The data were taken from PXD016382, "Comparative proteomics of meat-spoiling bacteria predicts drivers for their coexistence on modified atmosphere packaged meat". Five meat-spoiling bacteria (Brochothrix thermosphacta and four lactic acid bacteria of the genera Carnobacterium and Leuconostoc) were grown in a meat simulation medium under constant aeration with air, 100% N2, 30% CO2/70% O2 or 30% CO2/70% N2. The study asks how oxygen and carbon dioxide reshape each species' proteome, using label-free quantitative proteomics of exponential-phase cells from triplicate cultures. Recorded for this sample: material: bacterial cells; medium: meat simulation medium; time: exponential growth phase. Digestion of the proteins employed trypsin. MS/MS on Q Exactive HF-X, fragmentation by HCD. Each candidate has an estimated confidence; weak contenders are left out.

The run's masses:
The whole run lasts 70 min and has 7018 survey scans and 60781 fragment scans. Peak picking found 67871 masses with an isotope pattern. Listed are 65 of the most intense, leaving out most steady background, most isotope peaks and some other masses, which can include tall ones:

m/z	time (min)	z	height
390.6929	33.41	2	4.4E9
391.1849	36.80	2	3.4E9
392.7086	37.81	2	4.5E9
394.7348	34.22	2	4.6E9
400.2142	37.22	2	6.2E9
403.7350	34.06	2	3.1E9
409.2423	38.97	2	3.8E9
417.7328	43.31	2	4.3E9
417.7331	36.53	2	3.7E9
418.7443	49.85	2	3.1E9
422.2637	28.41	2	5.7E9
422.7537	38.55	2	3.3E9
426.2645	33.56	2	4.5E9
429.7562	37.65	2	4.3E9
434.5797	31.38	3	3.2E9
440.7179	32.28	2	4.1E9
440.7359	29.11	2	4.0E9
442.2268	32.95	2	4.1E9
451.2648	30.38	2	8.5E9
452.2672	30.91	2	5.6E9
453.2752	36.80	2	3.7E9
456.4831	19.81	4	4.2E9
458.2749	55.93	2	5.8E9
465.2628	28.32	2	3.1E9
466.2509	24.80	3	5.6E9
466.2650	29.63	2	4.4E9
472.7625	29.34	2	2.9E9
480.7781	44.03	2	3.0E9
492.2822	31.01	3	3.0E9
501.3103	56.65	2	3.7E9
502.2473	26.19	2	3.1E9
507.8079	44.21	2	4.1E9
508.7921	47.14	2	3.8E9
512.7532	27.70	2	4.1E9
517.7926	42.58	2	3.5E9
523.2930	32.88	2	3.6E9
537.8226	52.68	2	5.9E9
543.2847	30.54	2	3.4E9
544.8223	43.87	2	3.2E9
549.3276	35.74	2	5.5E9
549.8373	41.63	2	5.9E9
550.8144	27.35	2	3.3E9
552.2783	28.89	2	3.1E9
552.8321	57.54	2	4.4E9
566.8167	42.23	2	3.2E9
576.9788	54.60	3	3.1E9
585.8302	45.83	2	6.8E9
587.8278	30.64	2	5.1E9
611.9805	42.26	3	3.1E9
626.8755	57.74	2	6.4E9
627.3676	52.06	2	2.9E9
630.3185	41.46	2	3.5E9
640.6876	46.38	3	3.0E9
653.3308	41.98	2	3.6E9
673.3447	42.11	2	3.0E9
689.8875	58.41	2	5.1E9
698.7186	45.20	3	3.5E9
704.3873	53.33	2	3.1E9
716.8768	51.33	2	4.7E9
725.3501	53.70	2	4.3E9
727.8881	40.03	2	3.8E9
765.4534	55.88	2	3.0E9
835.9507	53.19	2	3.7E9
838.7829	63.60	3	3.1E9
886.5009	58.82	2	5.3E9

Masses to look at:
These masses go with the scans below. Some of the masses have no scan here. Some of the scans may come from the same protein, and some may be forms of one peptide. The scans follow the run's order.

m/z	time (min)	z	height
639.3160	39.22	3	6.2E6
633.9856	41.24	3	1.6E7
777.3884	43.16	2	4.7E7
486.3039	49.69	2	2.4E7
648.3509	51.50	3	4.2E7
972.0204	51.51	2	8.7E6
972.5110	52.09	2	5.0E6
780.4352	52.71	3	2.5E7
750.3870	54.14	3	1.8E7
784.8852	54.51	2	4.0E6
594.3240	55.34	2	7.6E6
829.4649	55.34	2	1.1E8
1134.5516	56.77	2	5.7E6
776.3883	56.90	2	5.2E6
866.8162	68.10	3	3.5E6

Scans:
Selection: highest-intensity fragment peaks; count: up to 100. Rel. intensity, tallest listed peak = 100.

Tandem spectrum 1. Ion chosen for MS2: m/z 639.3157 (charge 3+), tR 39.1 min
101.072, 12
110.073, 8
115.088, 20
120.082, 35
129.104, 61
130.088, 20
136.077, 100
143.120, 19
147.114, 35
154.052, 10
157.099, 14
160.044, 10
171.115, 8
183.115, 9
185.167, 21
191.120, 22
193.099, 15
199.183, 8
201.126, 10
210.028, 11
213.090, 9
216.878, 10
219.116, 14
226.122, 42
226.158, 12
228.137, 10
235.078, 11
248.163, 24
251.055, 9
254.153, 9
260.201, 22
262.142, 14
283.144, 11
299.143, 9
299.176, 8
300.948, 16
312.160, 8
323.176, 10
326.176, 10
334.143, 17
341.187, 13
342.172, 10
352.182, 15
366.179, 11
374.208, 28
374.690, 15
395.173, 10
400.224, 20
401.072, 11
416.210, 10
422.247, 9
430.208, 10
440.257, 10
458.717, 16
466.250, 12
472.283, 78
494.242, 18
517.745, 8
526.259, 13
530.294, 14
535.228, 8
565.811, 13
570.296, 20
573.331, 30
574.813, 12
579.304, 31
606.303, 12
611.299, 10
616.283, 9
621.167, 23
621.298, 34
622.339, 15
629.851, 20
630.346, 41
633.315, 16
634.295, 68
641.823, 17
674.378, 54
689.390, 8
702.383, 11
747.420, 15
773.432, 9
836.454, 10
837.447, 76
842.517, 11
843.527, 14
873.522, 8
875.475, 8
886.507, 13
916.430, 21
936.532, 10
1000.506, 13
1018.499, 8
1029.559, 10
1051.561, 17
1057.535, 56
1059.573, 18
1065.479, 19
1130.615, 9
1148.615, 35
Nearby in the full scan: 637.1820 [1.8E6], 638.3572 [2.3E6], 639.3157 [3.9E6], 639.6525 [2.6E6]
Interpretation: SM[+15.9949]KGDVPQGYYTTPLDK
P(correct): 99%
Peak assignments: {"147.114": "y1 +K", "262.142": "y2 +D", "472.283": "y4 +PL", "573.331": "y5 +T", "674.378": "y6 +T", "837.447": "y7 +Y", "1000.506": "y8 +Y", "1057.535": "y9 +G", "641.823": "y11^2+ +PQ", "235.078": "b2 +SM[+15.9949]", "535.228": "b5 +KGD", "634.295": "b6 +V", "366.179": "b7^2+ +P", "430.208": "b8^2+ +Q", "916.430": "b9 +G", "458.717": "b9^2+", "129.104": "y1-H2O", "130.088": "y1-NH3", "299.176": "b3-CH4SO", "570.296": "b6-CH4SO", "616.283": "b6-H2O", "606.303": "a6", "633.315": "parent-H2O^3+", "283.144": "int PQG", "312.160": "int DVP", "326.176": "int PLD", "400.224": "int KGDV", "101.072": "imm(Q)", "136.077": "imm(Y)"}

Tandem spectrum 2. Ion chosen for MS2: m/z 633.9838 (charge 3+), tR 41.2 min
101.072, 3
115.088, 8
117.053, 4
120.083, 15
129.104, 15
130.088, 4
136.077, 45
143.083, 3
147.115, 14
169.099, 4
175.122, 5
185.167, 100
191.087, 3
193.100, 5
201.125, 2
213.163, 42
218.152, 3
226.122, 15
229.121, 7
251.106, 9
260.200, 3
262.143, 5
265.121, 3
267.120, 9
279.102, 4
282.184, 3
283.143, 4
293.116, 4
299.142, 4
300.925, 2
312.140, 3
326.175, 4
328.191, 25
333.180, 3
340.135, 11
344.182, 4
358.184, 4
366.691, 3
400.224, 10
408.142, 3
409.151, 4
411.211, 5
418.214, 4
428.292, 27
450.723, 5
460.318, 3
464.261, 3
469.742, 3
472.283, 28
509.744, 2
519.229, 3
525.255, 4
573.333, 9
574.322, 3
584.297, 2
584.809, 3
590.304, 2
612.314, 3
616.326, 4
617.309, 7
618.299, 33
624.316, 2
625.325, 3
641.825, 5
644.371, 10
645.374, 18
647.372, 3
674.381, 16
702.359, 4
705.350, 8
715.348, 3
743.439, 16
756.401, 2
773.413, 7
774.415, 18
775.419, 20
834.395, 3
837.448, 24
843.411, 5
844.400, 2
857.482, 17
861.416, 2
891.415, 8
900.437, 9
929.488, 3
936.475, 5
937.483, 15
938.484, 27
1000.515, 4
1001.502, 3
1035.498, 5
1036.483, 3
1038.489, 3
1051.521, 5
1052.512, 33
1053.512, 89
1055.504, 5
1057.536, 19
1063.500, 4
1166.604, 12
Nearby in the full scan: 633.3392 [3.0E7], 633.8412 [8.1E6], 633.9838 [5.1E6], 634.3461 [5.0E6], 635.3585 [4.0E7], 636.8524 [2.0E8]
Against scan 1, the neutral mass is about 16.00 Da lighter. Recurring here: scan 1's y2, y4, y5, y6, y7, y8, y9 and y11^2+. Moved by the same mass, divided by the ion's charge: scan 1's b5 to 519.229, b6 to 618.299, b7^2+ to 358.184, b9 to 900.437, b9^2+ to 450.723.
Interpretation: SMKGDVPQGYYTTPLDK
P(correct): 99%
Peak assignments: {"147.115": "y1 +K", "262.143": "y2 +D", "472.283": "y4 +PL", "573.333": "y5 +T", "674.381": "y6 +T", "837.448": "y7 +Y", "1000.515": "y8 +Y", "1057.536": "y9 +G", "641.825": "y11^2+ +PQ", "519.229": "b5", "618.299": "b6 +V", "715.348": "b7 +P", "358.184": "b7^2+", "843.411": "b8 +Q", "900.437": "b9 +G", "450.723": "b9^2+", "1063.500": "b10 +Y", "129.104": "y1-H2O", "130.088": "y1-NH3", "584.297": "y10-H2O^2+", "191.087": "a2", "590.304": "a6", "283.143": "int PQG", "326.175": "int PLD", "400.224": "int KGDV", "101.072": "imm(Q)", "136.077": "imm(Y)"}

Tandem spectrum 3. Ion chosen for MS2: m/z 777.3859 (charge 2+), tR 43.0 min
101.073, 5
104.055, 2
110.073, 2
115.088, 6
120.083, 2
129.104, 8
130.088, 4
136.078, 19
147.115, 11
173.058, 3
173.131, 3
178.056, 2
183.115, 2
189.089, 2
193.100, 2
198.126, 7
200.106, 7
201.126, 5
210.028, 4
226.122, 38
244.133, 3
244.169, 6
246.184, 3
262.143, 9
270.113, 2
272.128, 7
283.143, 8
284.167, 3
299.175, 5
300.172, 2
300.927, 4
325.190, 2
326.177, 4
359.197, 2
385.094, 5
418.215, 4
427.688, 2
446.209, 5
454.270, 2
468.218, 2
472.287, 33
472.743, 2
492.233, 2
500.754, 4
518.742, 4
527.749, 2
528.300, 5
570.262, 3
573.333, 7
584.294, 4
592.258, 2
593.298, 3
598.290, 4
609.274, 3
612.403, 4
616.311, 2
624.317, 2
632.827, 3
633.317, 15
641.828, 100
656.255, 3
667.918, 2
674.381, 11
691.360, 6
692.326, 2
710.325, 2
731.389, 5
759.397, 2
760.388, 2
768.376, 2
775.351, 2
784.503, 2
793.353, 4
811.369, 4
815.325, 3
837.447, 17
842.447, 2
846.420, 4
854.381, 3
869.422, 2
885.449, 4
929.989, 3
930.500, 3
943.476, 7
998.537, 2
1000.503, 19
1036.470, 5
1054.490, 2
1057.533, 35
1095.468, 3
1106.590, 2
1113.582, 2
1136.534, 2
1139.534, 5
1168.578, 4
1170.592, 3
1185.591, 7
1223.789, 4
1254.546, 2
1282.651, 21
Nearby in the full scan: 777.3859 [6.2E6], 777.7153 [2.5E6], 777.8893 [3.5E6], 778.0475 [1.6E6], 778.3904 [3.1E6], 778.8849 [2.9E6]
Compared with scan 2, this peptide measures about 346.17 Da lighter. The peaks in common include scan 2's y2, y4, y5, y6, y7, y8, y9 and y11^2+. Moved by the same mass: scan 2's b5 to 173.058 (b2 here), b6 to 272.128 (b3 here).
Interpretation: GDVPQGYYTTPLDK
P(correct): 99%
Peak assignments: {"147.115": "y1 +K", "262.143": "y2 +D", "472.287": "y4 +PL", "573.333": "y5 +T", "674.381": "y6 +T", "837.447": "y7 +Y", "1000.503": "y8 +Y", "500.754": "y8^2+", "1057.533": "y9 +G", "1185.591": "y10 +Q", "593.298": "y10^2+", "1282.651": "y11 +P", "641.828": "y11^2+", "691.360": "y12^2+ +V", "173.058": "b2 +GD", "272.128": "b3 +V", "129.104": "y1-H2O", "130.088": "y1-NH3", "454.270": "y4-H2O", "1168.578": "y10-NH3", "584.294": "y10-H2O^2+", "632.827": "y11-H2O^2+", "633.317": "y11-NH3^2+", "244.133": "a3", "768.376": "parent-H2O^2+", "198.126": "int PQ-CO", "226.122": "int PQ", "283.143": "int PQG", "325.190": "int VPQ", "326.177": "int PLD", "446.209": "int PQGY", "609.274": "int PQGYY", "710.325": "int PQGYYT", "101.073": "imm(Q)", "136.078": "imm(Y)"}

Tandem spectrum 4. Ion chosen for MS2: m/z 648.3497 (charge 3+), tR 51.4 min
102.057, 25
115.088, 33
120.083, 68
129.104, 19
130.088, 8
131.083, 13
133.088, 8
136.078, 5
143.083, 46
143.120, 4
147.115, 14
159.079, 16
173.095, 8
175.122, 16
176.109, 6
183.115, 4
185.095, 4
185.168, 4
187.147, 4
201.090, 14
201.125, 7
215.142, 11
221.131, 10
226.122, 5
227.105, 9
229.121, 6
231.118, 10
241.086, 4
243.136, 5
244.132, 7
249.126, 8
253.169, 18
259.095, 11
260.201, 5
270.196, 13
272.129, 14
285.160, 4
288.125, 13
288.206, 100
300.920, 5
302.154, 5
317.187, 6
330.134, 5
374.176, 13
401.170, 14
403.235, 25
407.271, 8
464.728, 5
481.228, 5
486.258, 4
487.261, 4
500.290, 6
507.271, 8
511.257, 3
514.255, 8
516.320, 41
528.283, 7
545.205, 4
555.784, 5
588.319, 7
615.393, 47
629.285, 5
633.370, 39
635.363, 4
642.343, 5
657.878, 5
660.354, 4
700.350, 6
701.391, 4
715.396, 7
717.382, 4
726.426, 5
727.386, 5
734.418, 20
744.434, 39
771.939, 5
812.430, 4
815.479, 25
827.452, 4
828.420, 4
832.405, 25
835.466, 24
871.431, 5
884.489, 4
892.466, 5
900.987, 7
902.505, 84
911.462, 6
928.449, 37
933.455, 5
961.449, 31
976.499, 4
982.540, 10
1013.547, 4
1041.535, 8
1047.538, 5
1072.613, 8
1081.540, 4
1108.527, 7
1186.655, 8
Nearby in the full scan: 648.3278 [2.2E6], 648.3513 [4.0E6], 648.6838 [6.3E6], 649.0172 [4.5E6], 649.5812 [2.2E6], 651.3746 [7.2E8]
Interpretation: AAEELDKNGISAEVLDLR
P(correct): 99%
Peak assignments: {"175.122": "y1 +R", "288.206": "y2 +L", "403.235": "y3 +D", "516.320": "y4 +L", "615.393": "y5 +V", "744.434": "y6 +E", "815.479": "y7 +A", "902.505": "y8 +S", "1072.613": "y10 +GI", "1186.655": "y11 +N", "657.878": "y12^2+ +K", "715.396": "y13^2+ +D", "771.939": "y14^2+ +L", "900.987": "y16^2+ +EE", "143.083": "b2 +AA", "272.129": "b3 +E", "401.170": "b4 +E", "514.255": "b5 +L", "629.285": "b6 +D", "871.431": "b8 +KN", "928.449": "b9 +G", "464.728": "b9^2+", "1041.535": "b10 +I", "828.420": "b16^2+", "270.196": "y2-H2O", "726.426": "y6-H2O", "884.489": "y8-H2O", "827.452": "y15-H2O^2+", "892.466": "y16-NH3^2+", "555.784": "b11-H2O^2+", "115.088": "a2", "244.132": "a3", "486.258": "a5", "642.343": "parent-H2O^3+", "131.083": "int SA-CO", "159.079": "int SA", "173.095": "int AE-CO", "183.115": "int IS-H2O", "201.090": "int AE", "201.125": "int IS", "215.142": "int EL-CO", "229.121": "int LD", "241.086": "int EE-H2O", "243.136": "int EL", "259.095": "int EE", "285.160": "int NGI", "288.125": "int SAE", "330.134": "int AEE", "102.057": "imm(E)"}

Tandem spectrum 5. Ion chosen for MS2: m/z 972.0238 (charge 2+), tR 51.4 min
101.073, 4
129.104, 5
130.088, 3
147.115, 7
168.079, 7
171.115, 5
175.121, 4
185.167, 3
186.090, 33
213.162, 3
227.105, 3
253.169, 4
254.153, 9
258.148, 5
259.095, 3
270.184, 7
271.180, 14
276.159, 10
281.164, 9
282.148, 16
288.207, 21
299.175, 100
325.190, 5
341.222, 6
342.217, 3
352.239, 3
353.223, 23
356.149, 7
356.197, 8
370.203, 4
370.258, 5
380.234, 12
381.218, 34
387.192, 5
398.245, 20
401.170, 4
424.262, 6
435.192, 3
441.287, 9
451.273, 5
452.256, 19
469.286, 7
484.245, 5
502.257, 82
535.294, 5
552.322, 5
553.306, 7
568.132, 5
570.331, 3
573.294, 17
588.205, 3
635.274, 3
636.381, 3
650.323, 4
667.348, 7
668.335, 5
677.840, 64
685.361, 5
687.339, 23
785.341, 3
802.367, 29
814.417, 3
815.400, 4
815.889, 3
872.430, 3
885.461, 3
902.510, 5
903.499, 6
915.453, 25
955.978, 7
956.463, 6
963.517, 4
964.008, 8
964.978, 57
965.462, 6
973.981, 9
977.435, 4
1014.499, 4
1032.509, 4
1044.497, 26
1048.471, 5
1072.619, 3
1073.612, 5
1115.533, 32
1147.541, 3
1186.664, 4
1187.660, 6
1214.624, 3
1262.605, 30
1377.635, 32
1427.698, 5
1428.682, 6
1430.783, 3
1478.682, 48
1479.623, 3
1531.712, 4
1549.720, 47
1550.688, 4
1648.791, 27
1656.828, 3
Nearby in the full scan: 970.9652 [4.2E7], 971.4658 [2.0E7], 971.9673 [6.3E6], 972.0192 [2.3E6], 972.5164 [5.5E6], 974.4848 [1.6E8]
Same neutral mass as scan 4, in a different charge state and at about the same time. Recurring here: scan 4's b4, y1, y2, y8, y10 and y11.
Interpretation: AAEELDKNGISAEVLDLR
P(correct): 90%
Peak assignments: {"175.121": "y1 +R", "288.207": "y2 +L", "902.510": "y8", "1072.619": "y10 +GI", "1186.664": "y11 +N", "401.170": "b4", "1427.698": "b14", "271.180": "y2-NH3", "885.461": "y8-NH3", "963.517": "parent-NH3^2+"}

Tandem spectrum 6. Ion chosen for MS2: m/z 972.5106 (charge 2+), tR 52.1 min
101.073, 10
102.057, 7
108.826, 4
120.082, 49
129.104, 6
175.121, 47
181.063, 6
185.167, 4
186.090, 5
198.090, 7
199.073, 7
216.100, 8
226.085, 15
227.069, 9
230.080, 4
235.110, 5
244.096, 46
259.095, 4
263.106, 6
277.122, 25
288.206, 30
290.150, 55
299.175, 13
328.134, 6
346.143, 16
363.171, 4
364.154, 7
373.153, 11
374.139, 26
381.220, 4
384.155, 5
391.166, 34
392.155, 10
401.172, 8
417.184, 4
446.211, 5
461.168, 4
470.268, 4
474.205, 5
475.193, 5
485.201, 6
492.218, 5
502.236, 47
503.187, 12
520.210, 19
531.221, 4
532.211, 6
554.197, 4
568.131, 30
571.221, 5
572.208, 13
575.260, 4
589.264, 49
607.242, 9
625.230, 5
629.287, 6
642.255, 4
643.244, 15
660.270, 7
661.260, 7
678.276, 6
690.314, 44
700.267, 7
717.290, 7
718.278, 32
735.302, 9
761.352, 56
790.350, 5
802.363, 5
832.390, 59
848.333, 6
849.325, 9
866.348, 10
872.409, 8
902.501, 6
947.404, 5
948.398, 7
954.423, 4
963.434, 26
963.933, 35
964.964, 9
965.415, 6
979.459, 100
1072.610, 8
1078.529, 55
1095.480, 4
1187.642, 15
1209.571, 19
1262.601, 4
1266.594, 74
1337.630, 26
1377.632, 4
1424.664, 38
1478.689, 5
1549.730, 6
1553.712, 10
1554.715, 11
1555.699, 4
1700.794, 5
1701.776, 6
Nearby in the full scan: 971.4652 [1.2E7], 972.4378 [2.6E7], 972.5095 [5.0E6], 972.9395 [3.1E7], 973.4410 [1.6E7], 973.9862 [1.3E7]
Interpretation: AAEELDKN[+0.9840]GISAEVLDLR
P(correct): 30%
Peak assignments: {"175.121": "y1 +R", "288.206": "y2 +L", "902.501": "y8", "1072.610": "y10 +GI", "1187.642": "y11 +N[+0.9840]", "401.172": "b4", "629.287": "b6 +LD", "872.409": "b8 +KN[+0.9840]", "102.057": "imm(E)"}

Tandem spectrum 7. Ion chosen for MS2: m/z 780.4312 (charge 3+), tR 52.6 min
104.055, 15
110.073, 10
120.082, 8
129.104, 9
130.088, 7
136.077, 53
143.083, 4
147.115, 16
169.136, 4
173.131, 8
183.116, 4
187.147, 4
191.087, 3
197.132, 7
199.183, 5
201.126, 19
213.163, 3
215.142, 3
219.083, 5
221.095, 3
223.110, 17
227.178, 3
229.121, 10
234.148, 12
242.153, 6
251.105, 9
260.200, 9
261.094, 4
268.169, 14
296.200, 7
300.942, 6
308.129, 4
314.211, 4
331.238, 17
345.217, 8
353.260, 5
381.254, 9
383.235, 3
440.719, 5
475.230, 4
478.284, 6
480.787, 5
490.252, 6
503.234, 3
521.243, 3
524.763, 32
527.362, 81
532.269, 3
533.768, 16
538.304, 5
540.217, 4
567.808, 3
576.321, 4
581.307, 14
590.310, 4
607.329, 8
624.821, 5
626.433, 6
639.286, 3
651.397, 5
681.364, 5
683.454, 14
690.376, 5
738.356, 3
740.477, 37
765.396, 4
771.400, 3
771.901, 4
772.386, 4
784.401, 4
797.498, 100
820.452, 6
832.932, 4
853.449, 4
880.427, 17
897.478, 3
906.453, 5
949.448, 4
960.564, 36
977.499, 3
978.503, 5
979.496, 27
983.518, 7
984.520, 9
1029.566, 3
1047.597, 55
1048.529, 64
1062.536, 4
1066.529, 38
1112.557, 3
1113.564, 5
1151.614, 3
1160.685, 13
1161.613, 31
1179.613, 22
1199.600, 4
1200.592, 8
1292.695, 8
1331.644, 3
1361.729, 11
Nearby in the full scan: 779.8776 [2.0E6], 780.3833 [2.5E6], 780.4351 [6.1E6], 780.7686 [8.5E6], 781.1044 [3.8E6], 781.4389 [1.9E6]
Interpretation: AAVVHEGTDVSIISYGGGVPVALK
P(correct): 90%
Peak assignments: {"147.115": "y1 +K", "260.200": "y2 +L", "331.238": "y3 +A", "527.362": "y5 +PV", "626.433": "y6 +V", "683.454": "y7 +G", "740.477": "y8 +G", "797.498": "y9 +G", "960.564": "y10 +Y", "480.787": "y10^2+", "1047.597": "y11 +S", "1160.685": "y12 +I", "143.083": "b2 +AA", "242.153": "b3 +V", "478.284": "b5 +VH", "607.329": "b6 +E", "765.396": "b8 +GT", "880.427": "b9 +D", "440.719": "b9^2+", "979.496": "b10 +V", "490.252": "b10^2+", "1066.529": "b11 +S", "533.768": "b11^2+", "1179.613": "b12 +I", "590.310": "b12^2+", "1292.695": "b13 +I", "690.376": "b14^2+ +S", "771.901": "b15^2+ +Y", "129.104": "y1-H2O", "130.088": "y1-NH3", "314.211": "y3-NH3", "1048.529": "b11-H2O", "524.763": "b11-H2O^2+", "1161.613": "b12-H2O", "581.307": "b12-H2O^2+", "1361.729": "b14-H2O", "681.364": "b14-H2O^2+", "1151.614": "a12", "169.136": "int VP-CO", "173.131": "int SI-CO", "183.116": "int SI-H2O", "197.132": "int VP", "199.183": "int II-CO", "201.126": "int SI", "221.095": "int YG", "223.110": "int SY-CO", "227.178": "int II", "251.105": "int SY", "268.169": "int PVA", "296.200": "int VPV", "308.129": "int SYG", "381.254": "int PVAL", "110.073": "imm(H)", "136.077": "imm(Y)"}
Likely co-fragmented peptide: LDMSEYSDLTAVSK [z=2] - b2 229.121, y2 234.148, y8 820.452, y9 983.518, y10 1112.557, y11 1199.600

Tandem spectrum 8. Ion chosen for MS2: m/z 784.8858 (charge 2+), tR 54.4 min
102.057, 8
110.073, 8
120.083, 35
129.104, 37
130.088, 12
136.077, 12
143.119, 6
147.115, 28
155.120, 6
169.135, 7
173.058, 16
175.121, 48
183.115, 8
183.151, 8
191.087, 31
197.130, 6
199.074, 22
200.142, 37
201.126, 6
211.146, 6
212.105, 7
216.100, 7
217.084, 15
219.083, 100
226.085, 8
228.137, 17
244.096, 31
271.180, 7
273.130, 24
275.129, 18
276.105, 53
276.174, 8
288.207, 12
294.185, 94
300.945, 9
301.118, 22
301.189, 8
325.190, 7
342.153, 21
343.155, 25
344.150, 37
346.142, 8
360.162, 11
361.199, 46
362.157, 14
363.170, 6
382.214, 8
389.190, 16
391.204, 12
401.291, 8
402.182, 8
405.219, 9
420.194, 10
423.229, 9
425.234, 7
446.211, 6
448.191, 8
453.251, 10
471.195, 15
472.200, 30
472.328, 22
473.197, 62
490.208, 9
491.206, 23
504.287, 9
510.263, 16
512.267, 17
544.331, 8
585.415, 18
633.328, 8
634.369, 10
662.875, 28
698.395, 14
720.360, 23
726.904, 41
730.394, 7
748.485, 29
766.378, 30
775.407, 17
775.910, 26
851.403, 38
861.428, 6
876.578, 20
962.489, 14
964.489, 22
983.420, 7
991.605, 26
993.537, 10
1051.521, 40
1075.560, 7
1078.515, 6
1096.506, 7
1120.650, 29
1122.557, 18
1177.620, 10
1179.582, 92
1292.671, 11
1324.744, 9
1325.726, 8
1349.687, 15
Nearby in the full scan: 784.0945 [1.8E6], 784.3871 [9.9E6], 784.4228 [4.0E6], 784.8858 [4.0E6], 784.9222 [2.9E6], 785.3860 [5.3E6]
Interpretation: M[+15.9949]AGIGASIMSEISER with an M+1 precursor
P(correct): 99%
Peak assignments: {"175.121": "y1 +R", "504.287": "y4 +ISE", "633.328": "y5 +E", "720.360": "y6 +S", "851.403": "y7 +M", "964.489": "y8 +I", "1051.521": "y9 +S", "1122.557": "y10 +A", "1179.582": "y11 +G", "1292.671": "y12 +I", "1349.687": "y13 +G", "219.083": "b2 +M[+15.9949]A", "276.105": "b3 +G", "389.190": "b4 +I", "446.211": "b5 +G", "212.105": "b3-CH4SO", "325.190": "b4-CH4SO", "382.214": "b5-CH4SO", "453.251": "b6-CH4SO", "191.087": "a2", "216.100": "int GAS", "228.137": "int GIG", "102.057": "imm(E)"}

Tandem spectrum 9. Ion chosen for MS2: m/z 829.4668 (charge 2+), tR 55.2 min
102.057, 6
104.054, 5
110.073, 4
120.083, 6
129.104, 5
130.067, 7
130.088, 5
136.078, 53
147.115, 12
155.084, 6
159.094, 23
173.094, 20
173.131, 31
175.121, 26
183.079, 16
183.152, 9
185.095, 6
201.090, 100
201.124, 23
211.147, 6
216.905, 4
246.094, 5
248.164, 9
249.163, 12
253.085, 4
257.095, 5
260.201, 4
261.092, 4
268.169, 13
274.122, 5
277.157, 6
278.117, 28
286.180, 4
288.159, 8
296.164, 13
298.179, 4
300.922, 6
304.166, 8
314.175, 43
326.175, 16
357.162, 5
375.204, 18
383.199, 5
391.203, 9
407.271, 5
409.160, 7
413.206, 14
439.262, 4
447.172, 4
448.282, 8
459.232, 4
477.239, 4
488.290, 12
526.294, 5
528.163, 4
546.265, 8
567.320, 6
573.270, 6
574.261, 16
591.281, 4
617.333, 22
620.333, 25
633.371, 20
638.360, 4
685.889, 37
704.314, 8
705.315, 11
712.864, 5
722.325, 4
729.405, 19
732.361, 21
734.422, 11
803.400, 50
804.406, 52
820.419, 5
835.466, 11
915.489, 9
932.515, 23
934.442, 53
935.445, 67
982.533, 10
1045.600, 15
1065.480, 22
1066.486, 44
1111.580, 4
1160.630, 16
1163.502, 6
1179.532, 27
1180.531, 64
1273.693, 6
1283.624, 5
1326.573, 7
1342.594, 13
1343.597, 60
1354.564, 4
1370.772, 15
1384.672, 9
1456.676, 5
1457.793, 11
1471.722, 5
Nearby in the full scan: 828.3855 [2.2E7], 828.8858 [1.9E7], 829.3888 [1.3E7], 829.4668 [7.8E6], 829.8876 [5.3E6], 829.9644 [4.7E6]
Interpretation: TVSPLDIQAIGDTVTK
P(correct): 99%
Peak assignments: {"147.115": "y1 +K", "248.164": "y2 +T", "448.282": "y4 +TV", "620.333": "y6 +GD", "932.515": "y9 +QAI", "1045.600": "y10 +I", "1160.630": "y11 +D", "1370.772": "y13 +PL", "685.889": "y13^2+", "1457.793": "y14 +S", "729.405": "y14^2+", "201.124": "b2 +TV", "288.159": "b3 +S", "129.104": "y1-H2O", "130.088": "y1-NH3", "915.489": "y9-NH3", "173.131": "a2"}
Likely co-fragmented peptide: EAIYNMMADEIAER [z=2] - y1 175.121, b2 201.090, y2 304.166, b3 314.175, y3 375.204, b4 477.239, y4 488.290, b5 591.281, y5 617.333, b6 722.325, y6 732.361, y7 803.400, y8 934.442, y9 1065.480, y10 1179.532, y11 1342.594

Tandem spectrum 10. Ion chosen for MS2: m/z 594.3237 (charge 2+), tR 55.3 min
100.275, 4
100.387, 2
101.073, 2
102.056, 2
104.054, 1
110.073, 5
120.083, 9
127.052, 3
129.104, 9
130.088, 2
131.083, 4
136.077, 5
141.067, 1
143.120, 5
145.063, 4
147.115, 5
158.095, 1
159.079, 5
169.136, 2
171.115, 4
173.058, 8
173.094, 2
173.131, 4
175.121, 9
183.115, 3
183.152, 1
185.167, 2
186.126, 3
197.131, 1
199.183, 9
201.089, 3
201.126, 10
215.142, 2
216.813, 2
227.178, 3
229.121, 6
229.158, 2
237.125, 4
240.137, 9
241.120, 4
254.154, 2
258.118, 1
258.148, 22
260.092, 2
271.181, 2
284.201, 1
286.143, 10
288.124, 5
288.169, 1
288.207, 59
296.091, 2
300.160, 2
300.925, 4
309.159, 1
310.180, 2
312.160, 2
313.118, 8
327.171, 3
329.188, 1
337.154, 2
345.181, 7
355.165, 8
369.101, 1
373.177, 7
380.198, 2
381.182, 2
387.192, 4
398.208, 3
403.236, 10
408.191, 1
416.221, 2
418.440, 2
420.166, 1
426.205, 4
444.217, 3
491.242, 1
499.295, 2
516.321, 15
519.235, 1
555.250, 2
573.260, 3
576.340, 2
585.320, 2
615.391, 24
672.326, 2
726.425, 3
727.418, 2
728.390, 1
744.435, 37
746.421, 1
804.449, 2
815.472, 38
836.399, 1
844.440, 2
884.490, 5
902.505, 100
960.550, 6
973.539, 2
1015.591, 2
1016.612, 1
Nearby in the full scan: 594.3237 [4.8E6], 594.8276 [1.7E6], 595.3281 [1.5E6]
Relative to scan 4, this peptide measures about 755.39 Da lighter. Recurring here: that scan's y1, y2, y3, y4, y5, y6, y7 and y8. Moved by the same mass: scan 4's b9 to 173.058 (b2 here), b10 to 286.143 (b3 here).
Interpretation: N[+0.9840]GISAEVLDLR
P(correct): 99%
Peak assignments: {"175.121": "y1 +R", "288.207": "y2 +L", "403.236": "y3 +D", "516.321": "y4 +L", "615.391": "y5 +V", "744.435": "y6 +E", "815.472": "y7 +A", "902.505": "y8 +S", "1015.591": "y9 +I", "173.058": "b2 +N[+0.9840]G", "286.143": "b3 +I", "373.177": "b4 +S", "444.217": "b5 +A", "573.260": "b6 +E", "672.326": "b7 +V", "158.095": "y1-NH3", "271.181": "y2-NH3", "499.295": "y4-NH3", "726.425": "y6-H2O", "884.490": "y8-H2O", "355.165": "b4-H2O", "426.205": "b5-H2O", "555.250": "b6-H2O", "145.063": "a2", "258.148": "a3", "345.181": "a4", "416.221": "a5", "585.320": "parent-H2O^2+", "131.083": "int SA-CO", "141.067": "int SA-H2O", "143.120": "int GI-CO", "159.079": "int SA", "171.115": "int GI", "173.094": "int AE-CO", "173.131": "int IS-CO", "183.115": "int IS-H2O", "201.089": "int AE", "201.126": "int IS", "229.121": "int EV", "288.124": "int SAE", "300.160": "int AEV", "329.188": "int GISA", "387.192": "int SAEV", "102.056": "imm(E)"}

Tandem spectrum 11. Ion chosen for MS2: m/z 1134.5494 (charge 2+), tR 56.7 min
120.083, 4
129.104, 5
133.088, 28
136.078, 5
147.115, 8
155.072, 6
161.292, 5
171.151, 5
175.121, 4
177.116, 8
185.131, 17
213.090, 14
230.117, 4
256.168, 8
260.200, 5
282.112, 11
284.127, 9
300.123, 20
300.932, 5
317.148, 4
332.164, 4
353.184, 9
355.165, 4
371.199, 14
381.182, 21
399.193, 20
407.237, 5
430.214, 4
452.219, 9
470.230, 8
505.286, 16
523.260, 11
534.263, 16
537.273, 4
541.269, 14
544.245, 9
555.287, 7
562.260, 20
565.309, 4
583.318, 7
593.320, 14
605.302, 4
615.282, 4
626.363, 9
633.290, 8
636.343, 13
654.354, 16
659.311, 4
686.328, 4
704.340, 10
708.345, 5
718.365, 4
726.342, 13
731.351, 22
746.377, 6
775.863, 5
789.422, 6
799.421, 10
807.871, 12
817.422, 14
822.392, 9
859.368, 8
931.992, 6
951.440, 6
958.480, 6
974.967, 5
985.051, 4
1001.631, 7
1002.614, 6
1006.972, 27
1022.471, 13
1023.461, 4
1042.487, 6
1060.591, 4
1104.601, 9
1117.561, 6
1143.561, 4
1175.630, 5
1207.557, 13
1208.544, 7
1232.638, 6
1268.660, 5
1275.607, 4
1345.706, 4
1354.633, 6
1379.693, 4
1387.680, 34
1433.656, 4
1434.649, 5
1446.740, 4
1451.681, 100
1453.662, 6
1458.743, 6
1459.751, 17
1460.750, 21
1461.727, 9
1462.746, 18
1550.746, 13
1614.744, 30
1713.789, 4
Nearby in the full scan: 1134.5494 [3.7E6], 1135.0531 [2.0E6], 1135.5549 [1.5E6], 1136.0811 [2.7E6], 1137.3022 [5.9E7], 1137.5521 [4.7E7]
Interpretation: IAAPDSVYPFGQAENDWM[+15.9949]IK
P(correct): 99%
Peak assignments: {"147.115": "y1 +K", "260.200": "y2 +I", "407.237": "y3 +M[+15.9949]", "593.320": "y4 +W", "708.345": "y5 +D", "822.392": "y6 +N", "951.440": "y7 +E", "1022.471": "y8 +A", "1207.557": "y10 +GQ", "1354.633": "y11 +F", "1451.681": "y12 +P", "726.342": "y12^2+", "1614.744": "y13 +Y", "807.871": "y13^2+", "1006.972": "y17^2+", "1042.487": "y18^2+ +A", "185.131": "b2 +IA", "256.168": "b3 +A", "555.287": "b6 +PDS", "654.354": "b7 +V", "817.422": "b8 +Y", "129.104": "y1-H2O", "958.480": "y8-CH4SO", "1143.561": "y10-CH4SO", "1387.680": "y12-CH4SO", "1433.656": "y12-H2O", "1434.649": "y12-NH3", "1550.746": "y13-CH4SO", "974.967": "y17-CH4SO^2+", "537.273": "b6-H2O", "636.343": "b7-H2O", "626.363": "a7", "789.422": "a8", "282.112": "int PDS-H2O", "284.127": "int APD", "300.123": "int PDS", "355.165": "int AAPD", "399.193": "int PDSV", "430.214": "int PFGQ", "562.260": "int PDSVY", "659.311": "int PDSVYP", "120.083": "imm(F)", "136.078": "imm(Y)"}

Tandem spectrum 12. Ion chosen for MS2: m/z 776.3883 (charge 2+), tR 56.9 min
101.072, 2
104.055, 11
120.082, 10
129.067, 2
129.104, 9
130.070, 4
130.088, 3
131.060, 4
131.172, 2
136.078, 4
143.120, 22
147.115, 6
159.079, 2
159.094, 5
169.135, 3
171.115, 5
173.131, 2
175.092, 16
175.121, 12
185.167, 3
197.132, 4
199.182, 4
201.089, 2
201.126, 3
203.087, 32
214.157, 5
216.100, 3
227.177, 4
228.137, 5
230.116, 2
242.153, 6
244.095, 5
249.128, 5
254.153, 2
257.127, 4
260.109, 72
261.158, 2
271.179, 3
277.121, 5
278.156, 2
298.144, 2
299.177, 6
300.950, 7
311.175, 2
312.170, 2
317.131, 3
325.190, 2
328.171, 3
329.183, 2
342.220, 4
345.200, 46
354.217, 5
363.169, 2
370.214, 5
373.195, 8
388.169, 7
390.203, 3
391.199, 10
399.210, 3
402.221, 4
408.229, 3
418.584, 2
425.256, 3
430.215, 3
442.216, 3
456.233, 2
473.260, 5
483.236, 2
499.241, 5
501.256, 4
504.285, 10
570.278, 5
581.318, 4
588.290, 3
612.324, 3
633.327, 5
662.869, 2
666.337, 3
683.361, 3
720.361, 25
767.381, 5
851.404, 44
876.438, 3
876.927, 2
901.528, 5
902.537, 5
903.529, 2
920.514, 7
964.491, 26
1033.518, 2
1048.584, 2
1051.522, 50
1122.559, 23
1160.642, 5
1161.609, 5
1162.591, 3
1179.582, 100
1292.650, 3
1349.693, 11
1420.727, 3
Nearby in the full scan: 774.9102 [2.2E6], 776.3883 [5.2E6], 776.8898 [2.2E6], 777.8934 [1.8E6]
Interpretation: MAGIGASIMSEISER
P(correct): 99%
Peak assignments: {"175.121": "y1 +R", "391.199": "y3 +SE", "504.285": "y4 +I", "633.327": "y5 +E", "720.361": "y6 +S", "851.404": "y7 +M", "964.491": "y8 +I", "1051.522": "y9 +S", "1122.559": "y10 +A", "1179.582": "y11 +G", "1349.693": "y13 +GI", "1420.727": "y14 +A", "203.087": "b2 +MA", "260.109": "b3 +G", "373.195": "b4 +I", "430.215": "b5 +G", "501.256": "b6 +A", "588.290": "b7 +S", "1033.518": "y9-H2O", "666.337": "y13-H2O^2+", "570.278": "b7-H2O", "683.361": "b8-H2O", "175.092": "a2", "345.200": "a4", "402.221": "a5", "473.260": "a6", "767.381": "parent-H2O^2+", "101.072": "int AG-CO", "129.067": "int AG", "143.120": "int GI-CO", "159.079": "int AS", "171.115": "int GI", "173.131": "int SI-CO", "201.126": "int SI", "216.100": "int GAS", "228.137": "int GIG", "242.153": "int AGI", "299.177": "int AGIG", "329.183": "int IGAS", "104.055": "imm(M)"}

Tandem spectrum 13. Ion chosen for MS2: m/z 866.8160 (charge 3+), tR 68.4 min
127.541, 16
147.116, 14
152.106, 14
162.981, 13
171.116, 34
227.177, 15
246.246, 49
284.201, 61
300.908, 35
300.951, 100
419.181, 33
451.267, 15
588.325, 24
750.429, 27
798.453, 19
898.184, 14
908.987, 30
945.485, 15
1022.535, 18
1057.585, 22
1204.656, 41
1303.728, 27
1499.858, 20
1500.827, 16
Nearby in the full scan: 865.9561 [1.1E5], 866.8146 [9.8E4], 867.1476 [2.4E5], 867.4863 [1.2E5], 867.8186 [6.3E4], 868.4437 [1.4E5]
Interpretation: GLLLSAVESNDPVVFLENIHLYR
P(correct): 90%
Peak assignments: {"451.267": "y3 +LYR", "588.325": "y4 +H", "1057.585": "y8", "1204.656": "y9 +F", "1303.728": "y10 +V", "1499.858": "y12 +PV", "750.429": "y12^2+", "1022.535": "y17^2+", "171.116": "b2 +GL", "284.201": "b3 +L", "227.177": "int LL"}

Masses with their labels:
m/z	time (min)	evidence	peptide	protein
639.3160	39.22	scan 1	SM[+15.9949]KGDVPQGYYTTPLDK	Alpha-ketoacid dehydrogenase subunit beta (A0AB35G0L2)
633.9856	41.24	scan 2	SMKGDVPQGYYTTPLDK	Alpha-ketoacid dehydrogenase subunit beta (A0AB35G0L2)
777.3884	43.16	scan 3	GDVPQGYYTTPLDK	Alpha-ketoacid dehydrogenase subunit beta (A0AB35G0L2)
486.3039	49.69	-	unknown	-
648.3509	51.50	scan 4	AAEELDKNGISAEVLDLR	Alpha-ketoacid dehydrogenase subunit beta (A0AB35G0L2)
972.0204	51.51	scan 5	AAEELDKNGISAEVLDLR	Alpha-ketoacid dehydrogenase subunit beta (A0AB35G0L2)
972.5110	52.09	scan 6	AAEELDKN[+0.9840]GISAEVLDLR (only a guess)	Alpha-ketoacid dehydrogenase subunit beta (A0AB35G0L2), if the peptide is right
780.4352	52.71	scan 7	AAVVHEGTDVSIISYGGGVPVALK	Alpha-ketoacid dehydrogenase subunit beta (A0AB35G0L2)
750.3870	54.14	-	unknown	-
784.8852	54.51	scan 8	M[+15.9949]AGIGASIMSEISER with an M+1 precursor	Alpha-ketoacid dehydrogenase subunit beta (A0AB35G0L2)
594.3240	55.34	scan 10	N[+0.9840]GISAEVLDLR	Alpha-ketoacid dehydrogenase subunit beta (A0AB35G0L2)
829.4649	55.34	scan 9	TVSPLDIQAIGDTVTK	Alpha-ketoacid dehydrogenase subunit beta (A0AB35G0L2)
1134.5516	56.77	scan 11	IAAPDSVYPFGQAENDWM[+15.9949]IK	Alpha-ketoacid dehydrogenase subunit beta (A0AB35G0L2)
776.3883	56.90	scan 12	MAGIGASIMSEISER	Alpha-ketoacid dehydrogenase subunit beta (A0AB35G0L2)
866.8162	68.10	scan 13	GLLLSAVESNDPVVFLENIHLYR	Alpha-ketoacid dehydrogenase subunit beta (A0AB35G0L2)

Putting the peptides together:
- Scans 1, 2, 3, 4, 5, 7, 8, 9, 10, 11, 12 and 13: 9 peptides of Alpha-ketoacid dehydrogenase subunit beta (KII88_07215, A0AB35G0L2). These scans cover residues 156-253, 266-280 and 292-311 of its 326 residues. Scan 6 may belong here too.